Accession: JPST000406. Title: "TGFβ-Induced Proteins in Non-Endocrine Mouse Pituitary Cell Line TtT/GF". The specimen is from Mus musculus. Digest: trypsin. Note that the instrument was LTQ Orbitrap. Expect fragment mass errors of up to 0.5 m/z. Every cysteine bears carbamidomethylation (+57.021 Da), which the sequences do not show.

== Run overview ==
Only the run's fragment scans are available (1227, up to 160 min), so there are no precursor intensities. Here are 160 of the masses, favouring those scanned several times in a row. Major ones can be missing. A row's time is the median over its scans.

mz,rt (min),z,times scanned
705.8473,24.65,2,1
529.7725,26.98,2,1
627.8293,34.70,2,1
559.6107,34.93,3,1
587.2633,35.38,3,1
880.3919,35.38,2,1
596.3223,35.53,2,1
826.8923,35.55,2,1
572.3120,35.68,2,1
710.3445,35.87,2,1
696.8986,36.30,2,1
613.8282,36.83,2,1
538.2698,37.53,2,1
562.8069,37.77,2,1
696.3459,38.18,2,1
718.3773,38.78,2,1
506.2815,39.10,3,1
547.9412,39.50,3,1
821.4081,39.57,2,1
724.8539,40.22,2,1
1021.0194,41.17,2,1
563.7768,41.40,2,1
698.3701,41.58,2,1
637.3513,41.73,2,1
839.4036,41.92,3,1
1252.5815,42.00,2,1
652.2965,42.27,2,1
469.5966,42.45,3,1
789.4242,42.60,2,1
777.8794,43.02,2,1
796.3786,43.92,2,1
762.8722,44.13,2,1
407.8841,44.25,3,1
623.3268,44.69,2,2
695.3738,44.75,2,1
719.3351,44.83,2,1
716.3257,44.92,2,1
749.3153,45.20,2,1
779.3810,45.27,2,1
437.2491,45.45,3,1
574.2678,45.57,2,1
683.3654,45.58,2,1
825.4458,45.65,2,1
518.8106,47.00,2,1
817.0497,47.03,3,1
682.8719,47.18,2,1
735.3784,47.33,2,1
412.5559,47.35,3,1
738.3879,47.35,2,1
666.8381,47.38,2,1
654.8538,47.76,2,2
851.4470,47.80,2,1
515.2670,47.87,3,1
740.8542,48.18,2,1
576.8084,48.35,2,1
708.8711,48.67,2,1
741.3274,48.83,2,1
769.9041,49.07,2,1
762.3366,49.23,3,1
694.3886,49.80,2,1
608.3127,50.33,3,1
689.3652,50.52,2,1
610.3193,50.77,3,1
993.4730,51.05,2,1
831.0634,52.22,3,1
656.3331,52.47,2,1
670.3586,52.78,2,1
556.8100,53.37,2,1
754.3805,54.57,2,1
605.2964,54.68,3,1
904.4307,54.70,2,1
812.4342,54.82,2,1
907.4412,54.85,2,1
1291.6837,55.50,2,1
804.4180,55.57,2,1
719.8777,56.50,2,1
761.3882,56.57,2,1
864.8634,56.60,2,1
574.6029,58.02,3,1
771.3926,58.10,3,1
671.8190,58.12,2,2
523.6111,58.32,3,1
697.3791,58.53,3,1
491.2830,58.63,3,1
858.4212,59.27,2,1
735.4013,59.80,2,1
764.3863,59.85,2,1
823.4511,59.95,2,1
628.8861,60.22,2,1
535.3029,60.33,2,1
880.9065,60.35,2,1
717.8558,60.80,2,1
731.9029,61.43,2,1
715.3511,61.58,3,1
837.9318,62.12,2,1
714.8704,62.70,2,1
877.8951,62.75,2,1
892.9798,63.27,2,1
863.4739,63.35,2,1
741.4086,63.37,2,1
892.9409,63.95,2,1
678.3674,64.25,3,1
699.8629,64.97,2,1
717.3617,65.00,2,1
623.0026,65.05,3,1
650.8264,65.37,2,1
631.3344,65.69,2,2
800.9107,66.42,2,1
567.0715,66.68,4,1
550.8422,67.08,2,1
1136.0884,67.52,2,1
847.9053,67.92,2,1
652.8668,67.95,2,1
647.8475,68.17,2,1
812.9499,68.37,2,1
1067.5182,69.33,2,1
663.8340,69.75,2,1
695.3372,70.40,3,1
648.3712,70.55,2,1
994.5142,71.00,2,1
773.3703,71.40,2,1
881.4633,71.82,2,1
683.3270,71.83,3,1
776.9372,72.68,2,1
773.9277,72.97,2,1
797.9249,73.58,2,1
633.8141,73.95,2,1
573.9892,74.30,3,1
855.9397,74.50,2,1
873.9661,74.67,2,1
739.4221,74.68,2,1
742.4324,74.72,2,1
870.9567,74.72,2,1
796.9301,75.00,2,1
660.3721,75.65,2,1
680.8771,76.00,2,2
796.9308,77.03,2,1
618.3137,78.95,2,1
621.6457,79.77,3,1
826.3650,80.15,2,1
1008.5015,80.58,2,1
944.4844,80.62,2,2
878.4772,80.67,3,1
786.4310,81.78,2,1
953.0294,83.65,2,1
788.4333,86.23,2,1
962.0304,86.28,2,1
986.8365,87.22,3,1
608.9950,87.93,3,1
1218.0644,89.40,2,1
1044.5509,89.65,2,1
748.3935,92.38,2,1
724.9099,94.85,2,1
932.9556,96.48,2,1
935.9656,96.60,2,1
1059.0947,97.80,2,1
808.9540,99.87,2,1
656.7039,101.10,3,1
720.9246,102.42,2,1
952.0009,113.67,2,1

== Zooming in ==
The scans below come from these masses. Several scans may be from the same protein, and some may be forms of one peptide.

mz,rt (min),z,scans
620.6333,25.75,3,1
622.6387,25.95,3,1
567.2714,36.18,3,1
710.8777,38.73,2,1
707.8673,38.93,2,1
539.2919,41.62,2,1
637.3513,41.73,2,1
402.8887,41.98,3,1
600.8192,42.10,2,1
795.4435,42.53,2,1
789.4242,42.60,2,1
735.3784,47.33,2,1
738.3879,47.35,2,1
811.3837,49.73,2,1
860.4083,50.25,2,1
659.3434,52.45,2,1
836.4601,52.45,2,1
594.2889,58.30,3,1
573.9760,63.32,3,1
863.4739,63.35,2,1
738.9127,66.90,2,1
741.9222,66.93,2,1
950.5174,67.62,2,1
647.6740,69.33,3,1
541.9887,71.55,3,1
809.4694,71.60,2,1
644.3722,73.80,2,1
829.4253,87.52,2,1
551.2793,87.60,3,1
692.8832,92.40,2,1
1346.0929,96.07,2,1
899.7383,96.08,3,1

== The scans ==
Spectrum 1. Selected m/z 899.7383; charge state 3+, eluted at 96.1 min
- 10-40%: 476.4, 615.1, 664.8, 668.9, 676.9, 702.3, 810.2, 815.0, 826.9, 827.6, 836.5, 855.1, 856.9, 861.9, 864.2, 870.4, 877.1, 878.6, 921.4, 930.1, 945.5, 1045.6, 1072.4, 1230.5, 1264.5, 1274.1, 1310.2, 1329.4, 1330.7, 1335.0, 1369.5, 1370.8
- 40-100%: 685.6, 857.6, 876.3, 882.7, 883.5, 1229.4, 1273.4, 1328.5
Putative peptide: APLATGEDDDDEVPDLVENFDEASK[Label:13C(6)]
Estimated probability: 0.90
Runners-up: none found
Source protein: Transcription factor BTF3 (Btf3, Q64152)
Marked peaks:
b24++: 1273.4
y12++: 685.6
b13+: 1328.5
b12+ or b23++: 1229.4
b13++: 664.8
b13+ 13C: 1329.4
y8+: 945.5
y15++: 856.9
y12+: 1369.5
b16++: 827.6
y6+: 702.3
a11+ or b20++: 1072.4
b9+: 870.4
b12++: 615.1

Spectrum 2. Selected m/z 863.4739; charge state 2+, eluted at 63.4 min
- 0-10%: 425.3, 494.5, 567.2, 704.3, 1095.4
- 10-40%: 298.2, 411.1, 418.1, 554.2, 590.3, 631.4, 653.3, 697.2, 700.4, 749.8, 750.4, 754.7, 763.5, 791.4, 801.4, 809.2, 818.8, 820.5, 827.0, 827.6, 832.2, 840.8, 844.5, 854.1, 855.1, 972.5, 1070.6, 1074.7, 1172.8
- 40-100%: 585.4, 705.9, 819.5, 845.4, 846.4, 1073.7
Putative peptide: SLDTHVTNNLHSIIR[Label:13C(6)]
Estimated probability: 0.99
Runners-up: none found
Source protein: Tubulin--tyrosine ligase-like protein 12 (Ttll12, Q3UDE2)
Marked peaks:
y9+: 1073.7
y12++: 705.9
precursor-H2O++: 854.1
y10+: 1172.8
y5+: 631.4
b3-H2O+: 298.2
y13++: 763.5
b6+: 653.3
y8+: 972.5
b5+: 554.2
y9+ 13C: 1074.7
b10+: 1095.4
y4+: 494.5

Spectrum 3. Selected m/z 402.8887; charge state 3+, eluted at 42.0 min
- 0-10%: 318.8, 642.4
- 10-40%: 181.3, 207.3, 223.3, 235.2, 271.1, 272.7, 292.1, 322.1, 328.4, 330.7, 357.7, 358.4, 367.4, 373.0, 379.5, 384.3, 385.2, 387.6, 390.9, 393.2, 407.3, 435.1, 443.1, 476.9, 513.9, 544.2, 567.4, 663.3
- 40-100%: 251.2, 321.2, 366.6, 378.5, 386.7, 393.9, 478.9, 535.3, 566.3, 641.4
Putative peptide: HLALMPHPER[Label:13C(6)]
Estimated probability: 0.99
Runners-up: none found
Source protein: Phosphoribosylformylglycinamidine synthase (Pfas, Q5SUR0)
Marked peaks:
y8++: 478.9
y5+: 641.4
b2+: 251.2
y6++: 386.7
y5++: 321.2
b5+: 566.3
y9++: 535.3
b6+: 663.3
b4+: 435.1
y3+: 407.3
y4++: 272.7
y1+: 181.3
y4+: 544.2
y7++: 443.1
b5+ 13C: 567.4
y2-H2O+: 292.1
b9++: 513.9
y5+ 13C: 642.4

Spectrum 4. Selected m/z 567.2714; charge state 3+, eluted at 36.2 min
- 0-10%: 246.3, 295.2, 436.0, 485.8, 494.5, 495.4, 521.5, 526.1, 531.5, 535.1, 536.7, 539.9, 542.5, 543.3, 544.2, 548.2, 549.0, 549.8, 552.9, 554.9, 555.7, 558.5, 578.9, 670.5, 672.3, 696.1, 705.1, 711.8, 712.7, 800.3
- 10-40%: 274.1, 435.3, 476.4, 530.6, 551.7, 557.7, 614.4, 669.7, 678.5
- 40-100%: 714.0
Putative peptide: SWAQASVTHGAHGDGGR[Label:13C(6)]
Estimated probability: 0.99
Runners-up: none found
Source protein: Protein PRRC2A (Prrc2a, Q7TSC1)
Marked peaks:
y15++: 714.0
y13++: 614.4
y14-H2O++ or y14-NH3++: 669.7
y14++: 678.5
y9++: 435.3
b2+: 274.1
b11++: 549.0
y10++: 485.8
b5+: 544.2
y12++: 578.9
y3+: 295.2

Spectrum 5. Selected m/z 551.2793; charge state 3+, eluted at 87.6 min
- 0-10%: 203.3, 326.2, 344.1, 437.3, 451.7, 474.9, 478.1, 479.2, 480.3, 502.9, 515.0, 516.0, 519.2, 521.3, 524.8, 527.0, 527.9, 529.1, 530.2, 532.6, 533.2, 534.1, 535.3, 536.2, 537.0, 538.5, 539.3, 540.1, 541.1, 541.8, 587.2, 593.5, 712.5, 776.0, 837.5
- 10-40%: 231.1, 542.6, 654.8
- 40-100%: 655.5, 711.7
Putative peptide: TELPQFVSYFQHR
Estimated probability: 0.99
Runners-up: none found
Source protein: Tubulin--tyrosine ligase-like protein 12 (Ttll12, Q3UDE2)
Marked peaks:
y11++: 711.7
y10++: 654.8
b2+: 231.1
y8++: 542.6
b8++: 451.7
y12++: 776.0
b3+: 344.1

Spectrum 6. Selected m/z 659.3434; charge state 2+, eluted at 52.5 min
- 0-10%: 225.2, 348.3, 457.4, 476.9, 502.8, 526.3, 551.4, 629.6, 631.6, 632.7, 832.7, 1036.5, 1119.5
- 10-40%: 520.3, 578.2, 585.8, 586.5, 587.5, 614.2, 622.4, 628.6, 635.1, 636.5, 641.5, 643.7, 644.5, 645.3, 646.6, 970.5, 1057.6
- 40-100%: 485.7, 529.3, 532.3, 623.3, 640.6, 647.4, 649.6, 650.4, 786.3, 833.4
Putative peptide: FLSHWDHITR[Label:13C(6)]
Estimated probability: 0.99
Runners-up: none found
Source protein: Enoyl-CoA hydratase, mitochondrial (Echs1, Q8BH95)
Marked peaks:
y8++: 529.3
y4+: 532.3
y6+: 833.4
precursor-H2O++: 650.4
y7++: 485.7
y5+: 647.4
b6+: 786.3
y8+: 1057.6
y8-H2O++: 520.3
y7+: 970.5
y9++: 585.8
b8+: 1036.5
b9-H2O+: 1119.5
a4+: 457.4
y7-H2O++: 476.9
b3+: 348.3

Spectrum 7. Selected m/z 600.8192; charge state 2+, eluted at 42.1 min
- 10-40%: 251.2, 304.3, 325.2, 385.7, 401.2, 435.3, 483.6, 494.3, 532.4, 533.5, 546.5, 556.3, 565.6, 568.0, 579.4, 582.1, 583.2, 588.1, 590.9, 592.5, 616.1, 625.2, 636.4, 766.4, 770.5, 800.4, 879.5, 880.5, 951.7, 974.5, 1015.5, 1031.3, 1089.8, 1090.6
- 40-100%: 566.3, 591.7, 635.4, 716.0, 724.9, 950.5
Compared with scan 3, the neutral mass is about 6.02 Da lighter. Shared peaks include that scan's b2+, b4+ and b5+. Moved by the same mass, divided by the ion's charge: that scan's y3+ to 401.2, y5+ to 635.4, y9++ to 532.4.
Putative peptide: HLALMPHPER
Estimated probability: 0.99
Runners-up: none found
Source protein: Phosphoribosylformylglycinamidine synthase (Pfas, Q5SUR0)
Marked peaks:
y5+: 635.4
y8+: 950.5
b5+: 566.3
precursor-H2O++: 591.7
y9++: 532.4
y8+ 13C: 951.7
y7+: 879.5
y6+: 766.4
b2+: 251.2
y5+ 13C: 636.4
b7+: 800.4
b4+: 435.3
y7+ 13C: 880.5
y2+ or b3-H2O+: 304.3
y3+: 401.2

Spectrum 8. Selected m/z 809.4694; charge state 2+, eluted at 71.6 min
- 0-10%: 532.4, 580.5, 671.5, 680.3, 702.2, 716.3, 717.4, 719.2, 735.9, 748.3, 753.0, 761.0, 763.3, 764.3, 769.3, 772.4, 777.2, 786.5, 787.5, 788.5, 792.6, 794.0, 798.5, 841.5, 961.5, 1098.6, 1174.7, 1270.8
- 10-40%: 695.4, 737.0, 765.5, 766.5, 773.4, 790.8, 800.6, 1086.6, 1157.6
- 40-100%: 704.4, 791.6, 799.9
Putative peptide: LPHLAGTEQNLLLAK
Estimated probability: 0.99
Runners-up: none found
Source protein: N-acetylated-alpha-linked acidic dipeptidase 2 (Naalad2, Q9CZR2)
Marked peaks:
y13++: 704.4
precursor-H2O++: 800.6
y11+ or b11-NH3+: 1157.6
y13-H2O++: 695.4
y10+: 1086.6
b11+: 1174.7
b5+: 532.4
y14++: 753.0
y6+: 671.5

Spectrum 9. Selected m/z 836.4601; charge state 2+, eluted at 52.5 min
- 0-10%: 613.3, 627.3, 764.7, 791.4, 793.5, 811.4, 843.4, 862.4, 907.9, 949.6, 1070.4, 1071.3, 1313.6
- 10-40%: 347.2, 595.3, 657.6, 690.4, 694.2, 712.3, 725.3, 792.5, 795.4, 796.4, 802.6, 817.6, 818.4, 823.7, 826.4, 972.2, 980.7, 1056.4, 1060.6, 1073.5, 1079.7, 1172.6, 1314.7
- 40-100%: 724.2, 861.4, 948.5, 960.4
Putative peptide: VTAEVVLVHPGGGSTSR[Label:13C(6)]
Estimated probability: 0.90
Runners-up: none found
Source protein: Dolichyl-diphosphooligosaccharide--protein glycosyltransferase subunit 1 (Rpn1, Q91YQ5)
Marked peaks:
y8+: 724.2
y9+: 861.4
y10+: 960.4
b9+: 948.5
y11+: 1073.5
y12+: 1172.6
b7+: 712.3
y8+ 13C: 725.3
y9+ 13C: 862.4
y9-H2O+: 843.4
y7+ or y13-H2O++: 627.3
b9+ 13C: 949.6
b8+: 811.4

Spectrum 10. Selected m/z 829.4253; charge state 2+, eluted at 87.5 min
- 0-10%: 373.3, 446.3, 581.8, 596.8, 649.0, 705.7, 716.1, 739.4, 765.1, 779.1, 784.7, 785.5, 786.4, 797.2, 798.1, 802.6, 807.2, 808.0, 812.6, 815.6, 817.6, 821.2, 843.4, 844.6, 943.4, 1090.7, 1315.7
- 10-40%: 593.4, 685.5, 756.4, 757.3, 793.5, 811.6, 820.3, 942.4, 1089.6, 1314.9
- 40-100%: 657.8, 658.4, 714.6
Compared with scan 5, the neutral mass is about 6.02 Da heavier. Shifted by that mass, divided by the ion's charge: scan 5's y10++ to 657.8, y11++ to 714.6, y12++ to 779.1.
Putative peptide: TELPQFVSYFQHR[Label:13C(6)]
Estimated probability: 0.99
Runners-up: none found
Source protein: Tubulin--tyrosine ligase-like protein 12 (Ttll12, Q3UDE2)
Marked peaks:
y10++: 657.8
y11++: 714.6
y7+: 942.4
y8+: 1089.6
precursor-H2O++: 820.3
y10+: 1314.9
y5+: 756.4
y4+: 593.4
y8+ 13C: 1090.7
y5-NH3+ or b12++: 739.4
b7+: 815.6
y6+: 843.4
y3+: 446.3
y7+ 13C: 943.4
y10+ 13C: 1315.7
y10-H2O++: 649.0
y12++: 779.1

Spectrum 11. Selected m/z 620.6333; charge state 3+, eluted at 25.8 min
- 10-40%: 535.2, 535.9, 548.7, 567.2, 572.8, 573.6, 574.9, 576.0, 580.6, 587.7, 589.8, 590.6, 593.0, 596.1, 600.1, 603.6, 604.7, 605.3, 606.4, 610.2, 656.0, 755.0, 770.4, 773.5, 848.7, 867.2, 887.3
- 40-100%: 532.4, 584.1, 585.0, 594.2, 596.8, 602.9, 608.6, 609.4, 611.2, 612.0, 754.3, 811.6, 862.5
Putative peptide: HTNPIVENGQTHPCQK
Estimated probability: 0.90
Runners-up: none found
Source protein: Transportin-3 (Tnpo3, Q6P2B1)
Marked peaks:
y4+: 532.4
y14++: 811.6
y13++: 754.3
y10++: 600.1
y9++ or a5+: 535.2
b7-H2O+: 773.5
y6+: 770.4

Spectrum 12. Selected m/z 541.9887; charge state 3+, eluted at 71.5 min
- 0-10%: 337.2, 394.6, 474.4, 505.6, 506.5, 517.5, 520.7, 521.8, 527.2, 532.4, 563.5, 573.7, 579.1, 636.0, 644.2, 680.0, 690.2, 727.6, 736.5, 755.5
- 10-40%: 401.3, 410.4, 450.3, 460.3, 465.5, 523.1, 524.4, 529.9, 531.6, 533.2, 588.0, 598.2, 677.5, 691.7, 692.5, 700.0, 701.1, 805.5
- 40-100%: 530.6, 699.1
Putative peptide: LPHLAGTEQNLLLAK[Label:13C(6)]
Estimated probability: 0.99
Runners-up: none found
Source protein: N-acetylated-alpha-linked acidic dipeptidase 2 (Naalad2, Q9CZR2)
Marked peaks:
y6+: 677.5
y4+: 450.3
b11++: 588.0
b8++: 410.4
b8-H2O++: 401.3
y7+: 805.5
b9++: 474.4
b14++: 736.5
y3+: 337.2
b14-H2O++: 727.6
b7+: 690.2
b12++: 644.2
y5+: 563.5

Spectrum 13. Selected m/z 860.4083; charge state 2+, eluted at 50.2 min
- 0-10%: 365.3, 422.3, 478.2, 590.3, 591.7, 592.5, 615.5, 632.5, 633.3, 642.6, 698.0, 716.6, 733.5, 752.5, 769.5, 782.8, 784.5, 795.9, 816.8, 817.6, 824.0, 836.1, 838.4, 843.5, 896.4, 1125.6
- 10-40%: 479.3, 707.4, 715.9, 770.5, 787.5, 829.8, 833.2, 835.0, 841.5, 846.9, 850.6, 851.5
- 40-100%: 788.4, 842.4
Putative peptide: ETYGSGTQYHMQLAK[Label:13C(6)]
Estimated probability: 0.70
Runners-up: something unlisted (confidence 0.30)
Source protein: Vacuolar protein-sorting-associated protein 36 (Vps36, Q91XD6), if the peptide is right
Marked peaks:
precursor-H2O++: 851.5
y14++: 795.9
y6+: 733.5
y7+: 896.4
y10++: 591.7
y9+: 1125.6

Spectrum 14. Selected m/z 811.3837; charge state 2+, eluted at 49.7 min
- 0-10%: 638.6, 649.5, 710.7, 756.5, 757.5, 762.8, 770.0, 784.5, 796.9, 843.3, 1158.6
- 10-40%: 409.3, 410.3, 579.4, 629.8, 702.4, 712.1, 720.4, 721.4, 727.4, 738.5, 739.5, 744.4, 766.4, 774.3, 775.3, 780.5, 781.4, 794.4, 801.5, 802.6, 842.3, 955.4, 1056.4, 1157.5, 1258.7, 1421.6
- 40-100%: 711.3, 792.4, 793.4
Putative peptide: TVYTTTLDYNCHK[Label:13C(6)]
Estimated probability: 0.99
Runners-up: none found
Source protein: Refilin-B (Rflnb, Q5SVD0)
Marked peaks:
y11++: 711.3
y8+: 1056.4
y6+: 842.3
y5+: 727.4
y7+: 955.4
b7+: 780.5
y10++: 629.8
y9+: 1157.5
y11+: 1421.6
y10+: 1258.7
y9++: 579.4
b7+ 13C: 781.4
y6+ 13C: 843.3
y9+ 13C: 1158.6

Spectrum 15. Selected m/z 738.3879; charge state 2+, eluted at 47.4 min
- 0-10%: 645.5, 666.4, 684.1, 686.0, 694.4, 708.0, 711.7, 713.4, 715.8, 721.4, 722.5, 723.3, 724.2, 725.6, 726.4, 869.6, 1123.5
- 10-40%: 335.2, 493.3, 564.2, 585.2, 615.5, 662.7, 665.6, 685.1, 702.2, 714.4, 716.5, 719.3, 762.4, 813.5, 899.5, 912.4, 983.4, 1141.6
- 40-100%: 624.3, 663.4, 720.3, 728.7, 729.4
Putative peptide: LDYGQHVVAGTPGR[Label:13C(6)]
Estimated probability: 0.99
Runners-up: none found
Source protein: Eukaryotic initiation factor 4A-III (Eif4a3, Q91VC3)
Marked peaks:
y12++: 624.3
precursor-H2O++: 729.4
y7+: 663.4
y6+: 564.2
y9+: 899.5
b7+: 813.5
b8+: 912.4
y12-H2O++: 615.5
y8+: 762.4
b6+: 714.4
b9+: 983.4
y5+: 493.3
y3+: 335.2
b11+: 1141.6
b11-H2O+: 1123.5
y7-H2O+: 645.5

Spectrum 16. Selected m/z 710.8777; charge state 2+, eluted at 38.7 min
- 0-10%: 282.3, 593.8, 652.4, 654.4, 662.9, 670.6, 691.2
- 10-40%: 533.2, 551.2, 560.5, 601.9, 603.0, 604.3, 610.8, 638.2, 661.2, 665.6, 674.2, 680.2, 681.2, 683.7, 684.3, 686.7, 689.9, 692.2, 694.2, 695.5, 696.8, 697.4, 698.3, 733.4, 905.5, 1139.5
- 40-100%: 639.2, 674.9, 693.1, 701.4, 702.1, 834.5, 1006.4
Putative peptide: LSTLTATEANHTR[Label:13C(6)]
Estimated probability: 0.99
Runners-up: none found
Source protein: Nucleolar protein 14 (Nop14, Q8R3N1)
Marked peaks:
precursor-H2O++: 702.1
y9+: 1006.4
y7+: 834.5
y8+: 905.5
y11-H2O++: 601.9
y6+: 733.4
y5+: 604.3
y11++: 610.8
y4+: 533.2
y10++: 560.5
b11+: 1139.5
y12++: 654.4
b7-H2O+: 670.6
y2+: 282.3

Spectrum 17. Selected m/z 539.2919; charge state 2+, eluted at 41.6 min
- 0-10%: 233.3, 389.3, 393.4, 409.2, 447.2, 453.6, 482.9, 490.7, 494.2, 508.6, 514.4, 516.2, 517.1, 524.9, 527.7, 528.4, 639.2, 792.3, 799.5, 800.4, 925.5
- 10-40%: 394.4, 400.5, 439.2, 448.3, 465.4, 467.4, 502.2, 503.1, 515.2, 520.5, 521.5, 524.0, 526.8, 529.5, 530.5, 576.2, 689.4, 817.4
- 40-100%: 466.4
Putative peptide: LFQIHGNDK[Label:13C(6)]
Estimated probability: 0.99
Runners-up: none found
Source protein: Advillin (Avil, O88398)
Marked peaks:
b4+: 502.2
y5+: 576.2
y4+: 439.2
y6+: 689.4
y7+: 817.4
y8++: 482.9
b5+: 639.2
y7-NH3+: 800.4
b7-H2O+: 792.3
y7-H2O+: 799.5
b3+: 389.3
a2+: 233.3
b8+: 925.5
y7++: 409.2

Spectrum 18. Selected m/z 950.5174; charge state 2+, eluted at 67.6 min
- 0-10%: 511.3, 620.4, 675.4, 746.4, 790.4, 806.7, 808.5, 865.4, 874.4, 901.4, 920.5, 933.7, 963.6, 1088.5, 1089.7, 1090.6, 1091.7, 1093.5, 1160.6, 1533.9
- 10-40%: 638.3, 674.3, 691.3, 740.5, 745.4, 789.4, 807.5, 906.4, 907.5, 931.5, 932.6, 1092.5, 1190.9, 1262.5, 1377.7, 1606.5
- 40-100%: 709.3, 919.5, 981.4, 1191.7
Putative peptide: GHVTQDAPIPGSPLYTIK[Label:13C(6)]
Estimated probability: 0.99
Runners-up: none found
Source protein: 116 kDa U5 small nuclear ribonucleoprotein component (Eftud2, O08810)
Marked peaks:
b9+: 919.5
y9+: 981.4
y11+: 1191.7
b7+: 709.3
y12+: 1262.5
b6+: 638.3
b8-NH3+: 789.4
b7-H2O+: 691.3
y13+: 1377.7
y6+: 740.5
b17++: 874.4
b12+: 1160.6
b9-H2O+: 901.4
b8-NH3+ 13C: 790.4
y9-H2O+: 963.6
b9+ 13C: 920.5
b6-H2O+: 620.4
b15+: 1533.9
b17-H2O++: 865.4

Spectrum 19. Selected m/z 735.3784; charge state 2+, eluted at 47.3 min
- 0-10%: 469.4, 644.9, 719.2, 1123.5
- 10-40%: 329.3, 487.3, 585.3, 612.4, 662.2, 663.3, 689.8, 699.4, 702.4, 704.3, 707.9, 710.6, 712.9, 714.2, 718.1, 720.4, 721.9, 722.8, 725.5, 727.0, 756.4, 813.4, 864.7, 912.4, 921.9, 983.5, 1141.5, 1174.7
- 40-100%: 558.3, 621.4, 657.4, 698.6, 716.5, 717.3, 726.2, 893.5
Compared with scan 15, this peptide measures about 6.02 Da lighter. Shared peaks include scan 15's b6+, b7+, b8+, b9+ and b11+. Shifted by that mass: scan 15's y5+ to 487.3, y6+ to 558.3, y7+ to 657.4, y8+ to 756.4, y9+ to 893.5.
Putative peptide: LDYGQHVVAGTPGR
Estimated probability: 0.99
Runners-up: none found
Source protein: Eukaryotic initiation factor 4A-III (Eif4a3, Q91VC3)
Marked peaks:
y12++: 621.4
precursor-H2O++: 726.2
y7+: 657.4
y6+: 558.3
y9+: 893.5
b8+: 912.4
b7+: 813.4
y8+: 756.4
y5+: 487.3
b6+: 714.2
b9+: 983.5
y3+ or y7++: 329.3
b11+: 1141.5
b11-H2O+: 1123.5

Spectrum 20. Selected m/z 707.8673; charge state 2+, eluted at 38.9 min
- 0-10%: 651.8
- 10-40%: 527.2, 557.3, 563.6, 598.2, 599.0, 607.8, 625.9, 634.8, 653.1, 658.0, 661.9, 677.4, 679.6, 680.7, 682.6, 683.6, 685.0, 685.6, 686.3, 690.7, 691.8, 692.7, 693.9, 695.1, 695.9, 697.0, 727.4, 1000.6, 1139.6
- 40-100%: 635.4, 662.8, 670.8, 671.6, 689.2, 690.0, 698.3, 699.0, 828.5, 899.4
Relative to scan 16, the neutral mass is about 6.02 Da lighter. Shared peaks include scan 16's b11+. Moved by the same mass: scan 16's y4+ to 527.2, y5+ to 598.2, y6+ to 727.4, y7+ to 828.5, y8+ to 899.4.
Putative peptide: LSTLTATEANHTR
Estimated probability: 0.99
Runners-up: none found
Source protein: Nucleolar protein 14 (Nop14, Q8R3N1)
Marked peaks:
precursor-H2O++: 699.0
y7+: 828.5
y8+: 899.4
y5+: 598.2
y9+: 1000.6
y6+: 727.4
y4+: 527.2
b11+: 1139.6
y11++: 607.8
y10++: 557.3

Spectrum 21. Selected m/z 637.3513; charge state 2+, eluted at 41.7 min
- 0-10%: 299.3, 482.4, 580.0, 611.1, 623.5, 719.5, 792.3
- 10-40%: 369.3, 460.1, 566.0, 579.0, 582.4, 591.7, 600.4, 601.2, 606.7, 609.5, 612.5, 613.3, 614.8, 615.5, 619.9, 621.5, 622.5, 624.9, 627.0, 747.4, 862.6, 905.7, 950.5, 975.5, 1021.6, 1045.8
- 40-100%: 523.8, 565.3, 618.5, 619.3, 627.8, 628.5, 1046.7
Putative peptide: VQALDQHLSTR[Label:13C(6)]
Estimated probability: 0.99
Runners-up: none found
Source protein: Cysteine--tRNA ligase, cytoplasmic (Cars1, Q9ER72)
Marked peaks:
y5+: 619.3
y9+: 1046.7
precursor-H2O++: 628.5
y9++: 523.8
y7+: 862.6
y3+: 369.3
y6+: 747.4
b8+: 905.7
y8+: 975.5
b7+: 792.3
b3+: 299.3
y4+: 482.4

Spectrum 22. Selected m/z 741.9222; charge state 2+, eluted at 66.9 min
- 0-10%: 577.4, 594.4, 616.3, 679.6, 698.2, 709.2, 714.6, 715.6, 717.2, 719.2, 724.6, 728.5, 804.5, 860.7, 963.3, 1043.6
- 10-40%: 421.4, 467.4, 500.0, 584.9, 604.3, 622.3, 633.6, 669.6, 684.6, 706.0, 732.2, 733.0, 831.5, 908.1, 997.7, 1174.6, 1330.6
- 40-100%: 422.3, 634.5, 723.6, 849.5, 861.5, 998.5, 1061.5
Putative peptide: GSGLGLHGAVPDIGVK[Label:13C(6)]
Estimated probability: 0.99
Runners-up: none found
Source protein: AHNAK nucleoprotein (Ahnak, E9Q616)
Marked peaks:
b12+: 1061.5
b10+: 849.5
y4+: 422.3
y9+: 861.5
y6+: 634.5
y10+: 998.5
precursor-H2O++: 733.0
b7+: 622.3
b7-H2O+: 604.3
b15+: 1330.6
y10++: 500.0
b6-H2O+: 467.4
y12++: 584.9
b13+: 1174.6
b12-H2O+: 1043.6
y8+: 804.5
a7+: 594.4

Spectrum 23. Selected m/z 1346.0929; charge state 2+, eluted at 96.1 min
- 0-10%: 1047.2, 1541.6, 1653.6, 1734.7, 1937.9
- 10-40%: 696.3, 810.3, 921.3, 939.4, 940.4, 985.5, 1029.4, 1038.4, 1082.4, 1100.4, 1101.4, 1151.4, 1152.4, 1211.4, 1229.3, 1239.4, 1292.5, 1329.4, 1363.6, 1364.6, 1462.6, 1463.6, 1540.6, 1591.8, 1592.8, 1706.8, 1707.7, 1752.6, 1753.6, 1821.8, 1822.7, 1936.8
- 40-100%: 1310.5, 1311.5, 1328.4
Relative to scan 1, the neutral mass is about 6.02 Da lighter. Recurring here: that scan's b13+. Shifted by that mass: scan 1's y6+ to 696.3, y8+ to 939.4, y12+ to 1363.6.
Putative peptide: APLATGEDDDDEVPDLVENFDEASK
Estimated probability: 0.99
Runners-up: none found
Source protein: Transcription factor BTF3 (Btf3, Q64152)
Marked peaks:
b13+: 1328.4
y24++ or b13-H2O+: 1310.5
y8+: 939.4
b13+ 13C: 1329.4
y10+: 1151.4
y13+: 1462.6
y9+: 1038.4
b11+: 1100.4
y13+ 13C: 1463.6
y15+: 1706.8
y12+: 1363.6
y14+: 1591.8
y7+: 810.3
b15+: 1540.6
b17+: 1752.6
y16+: 1821.8
b12+: 1229.3
y17+: 1936.8
y15+ 13C: 1707.7
b17+ 13C: 1753.6
y8-H2O+: 921.3
b10+: 985.5
y10+ 13C: 1152.4
y8+ 13C: 940.4
y16+ 13C: 1822.7
y12+ 13C: 1364.6
b12-H2O+: 1211.4
b11+ 13C: 1101.4
b11-H2O+: 1082.4
y6+: 696.3
y14+ 13C: 1592.8
b16+: 1653.6
y17+ 13C: 1937.9
b15+ 13C: 1541.6
b17-H2O+: 1734.7

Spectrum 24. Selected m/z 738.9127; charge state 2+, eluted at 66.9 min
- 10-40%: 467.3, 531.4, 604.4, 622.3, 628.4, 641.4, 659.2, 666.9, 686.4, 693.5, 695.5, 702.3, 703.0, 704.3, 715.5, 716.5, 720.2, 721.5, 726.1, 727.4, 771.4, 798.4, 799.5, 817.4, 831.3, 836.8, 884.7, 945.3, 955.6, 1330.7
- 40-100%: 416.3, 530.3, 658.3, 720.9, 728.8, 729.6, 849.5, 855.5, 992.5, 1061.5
Against scan 22, the neutral mass is about 6.02 Da lighter. Shared peaks include that scan's b7+, b10+, b12+ and b15+. Moved by the same mass: that scan's y4+ to 416.3, y6+ to 628.4, y8+ to 798.4, y9+ to 855.5, y10+ to 992.5.
Putative peptide: GSGLGLHGAVPDIGVK
Estimated probability: 0.99
Runners-up: none found
Source protein: AHNAK nucleoprotein (Ahnak, E9Q616)
Marked peaks:
precursor-H2O++: 729.6
y4+: 416.3
b12+: 1061.5
b10+: 849.5
y9+: 855.5
y10+: 992.5
y6+: 628.4
y14++: 666.9
y7+: 727.4
b7+: 622.3
y8+: 798.4
b7-H2O+: 604.4
b6-H2O+: 467.3
b15+: 1330.7

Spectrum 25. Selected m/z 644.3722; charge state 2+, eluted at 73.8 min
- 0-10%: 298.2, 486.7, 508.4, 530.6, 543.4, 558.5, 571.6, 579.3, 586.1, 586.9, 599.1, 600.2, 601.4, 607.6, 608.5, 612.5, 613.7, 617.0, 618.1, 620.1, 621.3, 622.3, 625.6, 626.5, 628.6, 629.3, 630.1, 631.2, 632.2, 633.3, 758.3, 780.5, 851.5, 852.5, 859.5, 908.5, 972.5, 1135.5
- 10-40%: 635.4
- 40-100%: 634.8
Putative peptide: DSLLTHIQNLK[Label:13C(6)]
Estimated probability: 0.99
Runners-up: none found
Source protein: Transportin-3 (Tnpo3, Q6P2B1)
Marked peaks:
precursor-H2O++: 635.4
y7+: 859.5
y6+: 758.3
y5+: 621.3
y10++: 586.9
y5+ 13C: 622.3
b7+: 780.5
b8+: 908.5

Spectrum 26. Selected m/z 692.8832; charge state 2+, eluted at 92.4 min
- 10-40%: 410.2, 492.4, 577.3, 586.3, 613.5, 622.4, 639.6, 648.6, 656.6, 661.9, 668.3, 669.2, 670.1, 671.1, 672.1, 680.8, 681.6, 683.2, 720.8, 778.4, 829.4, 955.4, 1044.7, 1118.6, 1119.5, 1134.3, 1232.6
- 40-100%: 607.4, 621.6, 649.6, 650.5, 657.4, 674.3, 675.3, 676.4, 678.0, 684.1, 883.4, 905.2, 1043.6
Putative peptide: AAAQCYIDLIIK[Label:13C(6)]
Estimated probability: 0.99
Runners-up: none found
Source protein: Coatomer subunit beta (Copb1, Q9JIF7)
Marked peaks:
y8+: 1043.6
y5+: 607.4
y11++: 657.4
precursor-H2O++: 684.1
y7+: 883.4
b10+: 1119.5
y9++: 586.3
b7+: 778.4
y4+: 492.4
y8+ 13C: 1044.7
b11+: 1232.6

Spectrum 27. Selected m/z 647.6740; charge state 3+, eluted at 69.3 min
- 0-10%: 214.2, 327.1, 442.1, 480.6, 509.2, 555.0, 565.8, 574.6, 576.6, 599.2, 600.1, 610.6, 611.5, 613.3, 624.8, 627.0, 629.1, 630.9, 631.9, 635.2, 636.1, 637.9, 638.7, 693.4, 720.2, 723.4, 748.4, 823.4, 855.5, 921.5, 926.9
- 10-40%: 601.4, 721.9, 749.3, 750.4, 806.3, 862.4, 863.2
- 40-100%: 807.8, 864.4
Putative peptide: VNIDGGAIALGHPLGASGCR[Label:13C(6)]
Estimated probability: 0.99
Runners-up: none found
Source protein: Acetyl-CoA acetyltransferase, cytosolic (Acat2, Q8CAY6)
Marked peaks:
y18++: 864.4
y17++: 807.8
y16++: 750.4
y12++: 601.4
y15++: 721.9
y10++: 509.2
y19++: 921.5
y8+: 823.4
y11++: 565.8
b2+: 214.2
b8-NH3+: 723.4
b4+: 442.1
b3+: 327.1
y6+: 613.3

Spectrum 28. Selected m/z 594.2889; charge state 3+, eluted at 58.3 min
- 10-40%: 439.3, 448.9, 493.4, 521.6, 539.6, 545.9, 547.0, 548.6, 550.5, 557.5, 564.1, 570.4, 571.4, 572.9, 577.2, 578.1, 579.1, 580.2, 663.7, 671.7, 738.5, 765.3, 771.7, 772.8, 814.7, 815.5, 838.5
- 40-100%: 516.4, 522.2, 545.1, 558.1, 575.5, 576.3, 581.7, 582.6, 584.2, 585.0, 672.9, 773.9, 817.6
Putative peptide: FSAMHEFQNLHAQSK[Label:13C(6)]
Estimated probability: 0.99
Runners-up: none found
Source protein: Glycogen [starch] synthase, muscle (Gys1, Q9Z1E4)
Marked peaks:
y11++: 672.9
y5+: 576.3
y13++: 773.9
y13+++: 516.4
y14++: 817.6
y12++: 738.5
b13++: 771.7
b9++: 547.0
b11++: 671.7
y4+: 439.3
y5+ 13C: 577.2

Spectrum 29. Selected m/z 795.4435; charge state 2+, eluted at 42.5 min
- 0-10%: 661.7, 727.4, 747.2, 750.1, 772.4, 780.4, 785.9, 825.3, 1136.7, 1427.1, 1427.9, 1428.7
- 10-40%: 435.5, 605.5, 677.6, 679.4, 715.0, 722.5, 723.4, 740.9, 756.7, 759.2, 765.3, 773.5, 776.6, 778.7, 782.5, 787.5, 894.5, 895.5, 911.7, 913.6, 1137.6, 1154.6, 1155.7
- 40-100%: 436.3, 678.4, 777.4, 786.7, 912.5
Putative peptide: R[Label:13C(6)]PVVTTHDLEAPSR[Label:13C(6)]
Estimated probability: 0.60
Runners-up: something unlisted (confidence 0.40)
Source protein: Microtubule-associated protein 1S (Map1s, Q8C052), if the peptide is right
Marked peaks:
precursor-H2O++: 786.7
y6+: 678.4
b8+: 912.5
y4+: 436.3
b10+: 1154.6
b8+ 13C: 913.6
y6+ 13C: 679.4
b10+ 13C: 1155.7
b8-H2O+: 894.5
b10-NH3+: 1137.6
y13+: 1427.9
y13+ 13C: 1428.7
b7-NH3+: 780.4
b10-H2O+: 1136.7

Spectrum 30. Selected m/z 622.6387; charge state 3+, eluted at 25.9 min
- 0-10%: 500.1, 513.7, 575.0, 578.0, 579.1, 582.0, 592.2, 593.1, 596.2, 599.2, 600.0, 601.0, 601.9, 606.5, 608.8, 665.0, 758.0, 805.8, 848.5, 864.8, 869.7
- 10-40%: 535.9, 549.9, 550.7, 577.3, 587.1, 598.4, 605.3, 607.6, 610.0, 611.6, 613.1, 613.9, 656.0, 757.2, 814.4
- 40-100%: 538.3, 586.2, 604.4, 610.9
Putative peptide: HTNPIVENGQTHPCQK[Label:13C(6)]
Estimated probability: 0.60
Runners-up: something unlisted (confidence 0.40)
Source protein: Transportin-3 (Tnpo3, Q6P2B1), if the peptide is right
Marked peaks:
y4+: 538.3
y14++: 814.4
b11++: 596.2
b12++: 665.0

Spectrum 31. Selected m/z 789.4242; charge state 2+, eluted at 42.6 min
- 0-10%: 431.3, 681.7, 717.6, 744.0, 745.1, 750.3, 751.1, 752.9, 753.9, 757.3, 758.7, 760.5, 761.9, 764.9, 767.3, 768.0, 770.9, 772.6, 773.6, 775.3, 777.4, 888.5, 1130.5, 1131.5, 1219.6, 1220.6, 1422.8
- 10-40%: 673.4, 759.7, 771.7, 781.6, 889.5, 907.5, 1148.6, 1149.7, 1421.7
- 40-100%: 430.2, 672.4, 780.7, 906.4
Putative peptide: RPVVTTHDLEAPSR
Estimated probability: 0.90
Runners-up: none found
Source protein: Microtubule-associated protein 1S (Map1s, Q8C052)
Marked peaks:
precursor-H2O++: 780.7
y6+: 672.4
b8+: 906.4
y4+: 430.2
b10+: 1148.6
b8+ 13C: 907.5
y6+ 13C: 673.4
y13+: 1421.7
b8-NH3+: 889.5
b10+ 13C: 1149.7
b8-H2O+: 888.5
b11+: 1219.6
b10-NH3+: 1131.5
b10-H2O+: 1130.5
y13+ 13C: 1422.8
y4+ 13C: 431.3
b11+ 13C: 1220.6

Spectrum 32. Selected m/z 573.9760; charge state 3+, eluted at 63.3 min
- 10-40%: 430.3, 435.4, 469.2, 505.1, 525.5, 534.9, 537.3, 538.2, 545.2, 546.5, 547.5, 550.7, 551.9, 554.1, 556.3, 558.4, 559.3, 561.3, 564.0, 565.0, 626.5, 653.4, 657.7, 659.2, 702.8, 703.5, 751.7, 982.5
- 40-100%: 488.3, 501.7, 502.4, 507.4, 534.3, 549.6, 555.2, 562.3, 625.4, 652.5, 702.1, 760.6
Compared with scan 2, this peptide measures about 6.03 Da lighter. The peaks in common include scan 2's b5+. Shifted by that mass, divided by the ion's charge: scan 2's y4+ to 488.3, y5+ to 625.4, y13++ to 760.6.
Putative peptide: SLDTHVTNNLHSIIR
Estimated probability: 0.99
Runners-up: none found
Source protein: Tubulin--tyrosine ligase-like protein 12 (Ttll12, Q3UDE2)
Marked peaks:
y13++: 760.6
y5+: 625.4
y13+++: 507.4
y4+: 488.3
y9++: 534.3
y11++: 652.5
y12+++: 469.2
b5+: 554.1
y5+ 13C: 626.5
y14+++: 545.2
b9+: 982.5

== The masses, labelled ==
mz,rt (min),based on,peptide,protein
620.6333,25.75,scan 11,HTNPIVENGQTHPCQK,Tnpo3
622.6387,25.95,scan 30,HTNPIVENGQTHPCQK[Label:13C(6)] (uncertain),"Tnpo3, if the peptide is right"
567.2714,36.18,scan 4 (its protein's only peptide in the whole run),SWAQASVTHGAHGDGGR[Label:13C(6)],Prrc2a (rests on one peptide)
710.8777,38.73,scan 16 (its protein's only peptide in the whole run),LSTLTATEANHTR[Label:13C(6)],Nop14 (rests on one peptide)
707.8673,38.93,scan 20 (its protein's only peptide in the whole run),LSTLTATEANHTR,Nop14 (rests on one peptide)
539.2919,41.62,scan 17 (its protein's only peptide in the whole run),LFQIHGNDK[Label:13C(6)],Avil (rests on one peptide)
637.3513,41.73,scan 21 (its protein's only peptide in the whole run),VQALDQHLSTR[Label:13C(6)],Cars1 (rests on one peptide)
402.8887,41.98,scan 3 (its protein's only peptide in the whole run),HLALMPHPER[Label:13C(6)],Pfas (rests on one peptide)
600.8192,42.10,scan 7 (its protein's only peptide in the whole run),HLALMPHPER,Pfas (rests on one peptide)
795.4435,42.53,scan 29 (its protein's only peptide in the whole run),R[Label:13C(6)]PVVTTHDLEAPSR[Label:13C(6)] (uncertain),"Map1s, if the peptide is right (rests on one peptide)"
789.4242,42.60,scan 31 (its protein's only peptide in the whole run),RPVVTTHDLEAPSR,Map1s (rests on one peptide)
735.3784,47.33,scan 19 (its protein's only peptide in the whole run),LDYGQHVVAGTPGR,Eif4a3 (rests on one peptide)
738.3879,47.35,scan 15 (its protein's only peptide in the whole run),LDYGQHVVAGTPGR[Label:13C(6)],Eif4a3 (rests on one peptide)
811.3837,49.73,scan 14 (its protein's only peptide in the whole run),TVYTTTLDYNCHK[Label:13C(6)],Rflnb (rests on one peptide)
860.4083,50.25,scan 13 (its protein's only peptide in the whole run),ETYGSGTQYHMQLAK[Label:13C(6)] (uncertain),"Vps36, if the peptide is right (rests on one peptide)"
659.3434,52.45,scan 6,FLSHWDHITR[Label:13C(6)],Echs1
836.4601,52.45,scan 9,VTAEVVLVHPGGGSTSR[Label:13C(6)],Rpn1
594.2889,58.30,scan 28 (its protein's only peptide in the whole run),FSAMHEFQNLHAQSK[Label:13C(6)],Gys1 (rests on one peptide)
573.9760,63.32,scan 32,SLDTHVTNNLHSIIR,Ttll12
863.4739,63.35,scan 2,SLDTHVTNNLHSIIR[Label:13C(6)],Ttll12
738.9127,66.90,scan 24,GSGLGLHGAVPDIGVK,Ahnak
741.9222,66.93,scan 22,GSGLGLHGAVPDIGVK[Label:13C(6)],Ahnak
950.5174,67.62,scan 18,GHVTQDAPIPGSPLYTIK[Label:13C(6)],Eftud2
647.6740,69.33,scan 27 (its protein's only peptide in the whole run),VNIDGGAIALGHPLGASGCR[Label:13C(6)],Acat2 (rests on one peptide)
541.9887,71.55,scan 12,LPHLAGTEQNLLLAK[Label:13C(6)],Naalad2
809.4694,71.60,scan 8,LPHLAGTEQNLLLAK,Naalad2
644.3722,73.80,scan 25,DSLLTHIQNLK[Label:13C(6)],Tnpo3
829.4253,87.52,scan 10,TELPQFVSYFQHR[Label:13C(6)],Ttll12
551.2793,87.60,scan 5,TELPQFVSYFQHR,Ttll12
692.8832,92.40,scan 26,AAAQCYIDLIIK[Label:13C(6)],Copb1
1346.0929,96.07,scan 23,APLATGEDDDDEVPDLVENFDEASK,Btf3
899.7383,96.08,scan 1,APLATGEDDDDEVPDLVENFDEASK[Label:13C(6)],Btf3

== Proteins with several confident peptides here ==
- Scans 2, 5, 10 and 32: 2 peptides of Tubulin--tyrosine ligase-like protein 12 (Ttll12, Q3UDE2). These scans cover residues 390-402 and 421-435 of its 639 residues.
- Scans 11 and 25: 2 peptides of Transportin-3 (Tnpo3, Q6P2B1). These scans cover residues 88-98 and 621-636 of its 923 residues. Scan 30 may belong here too.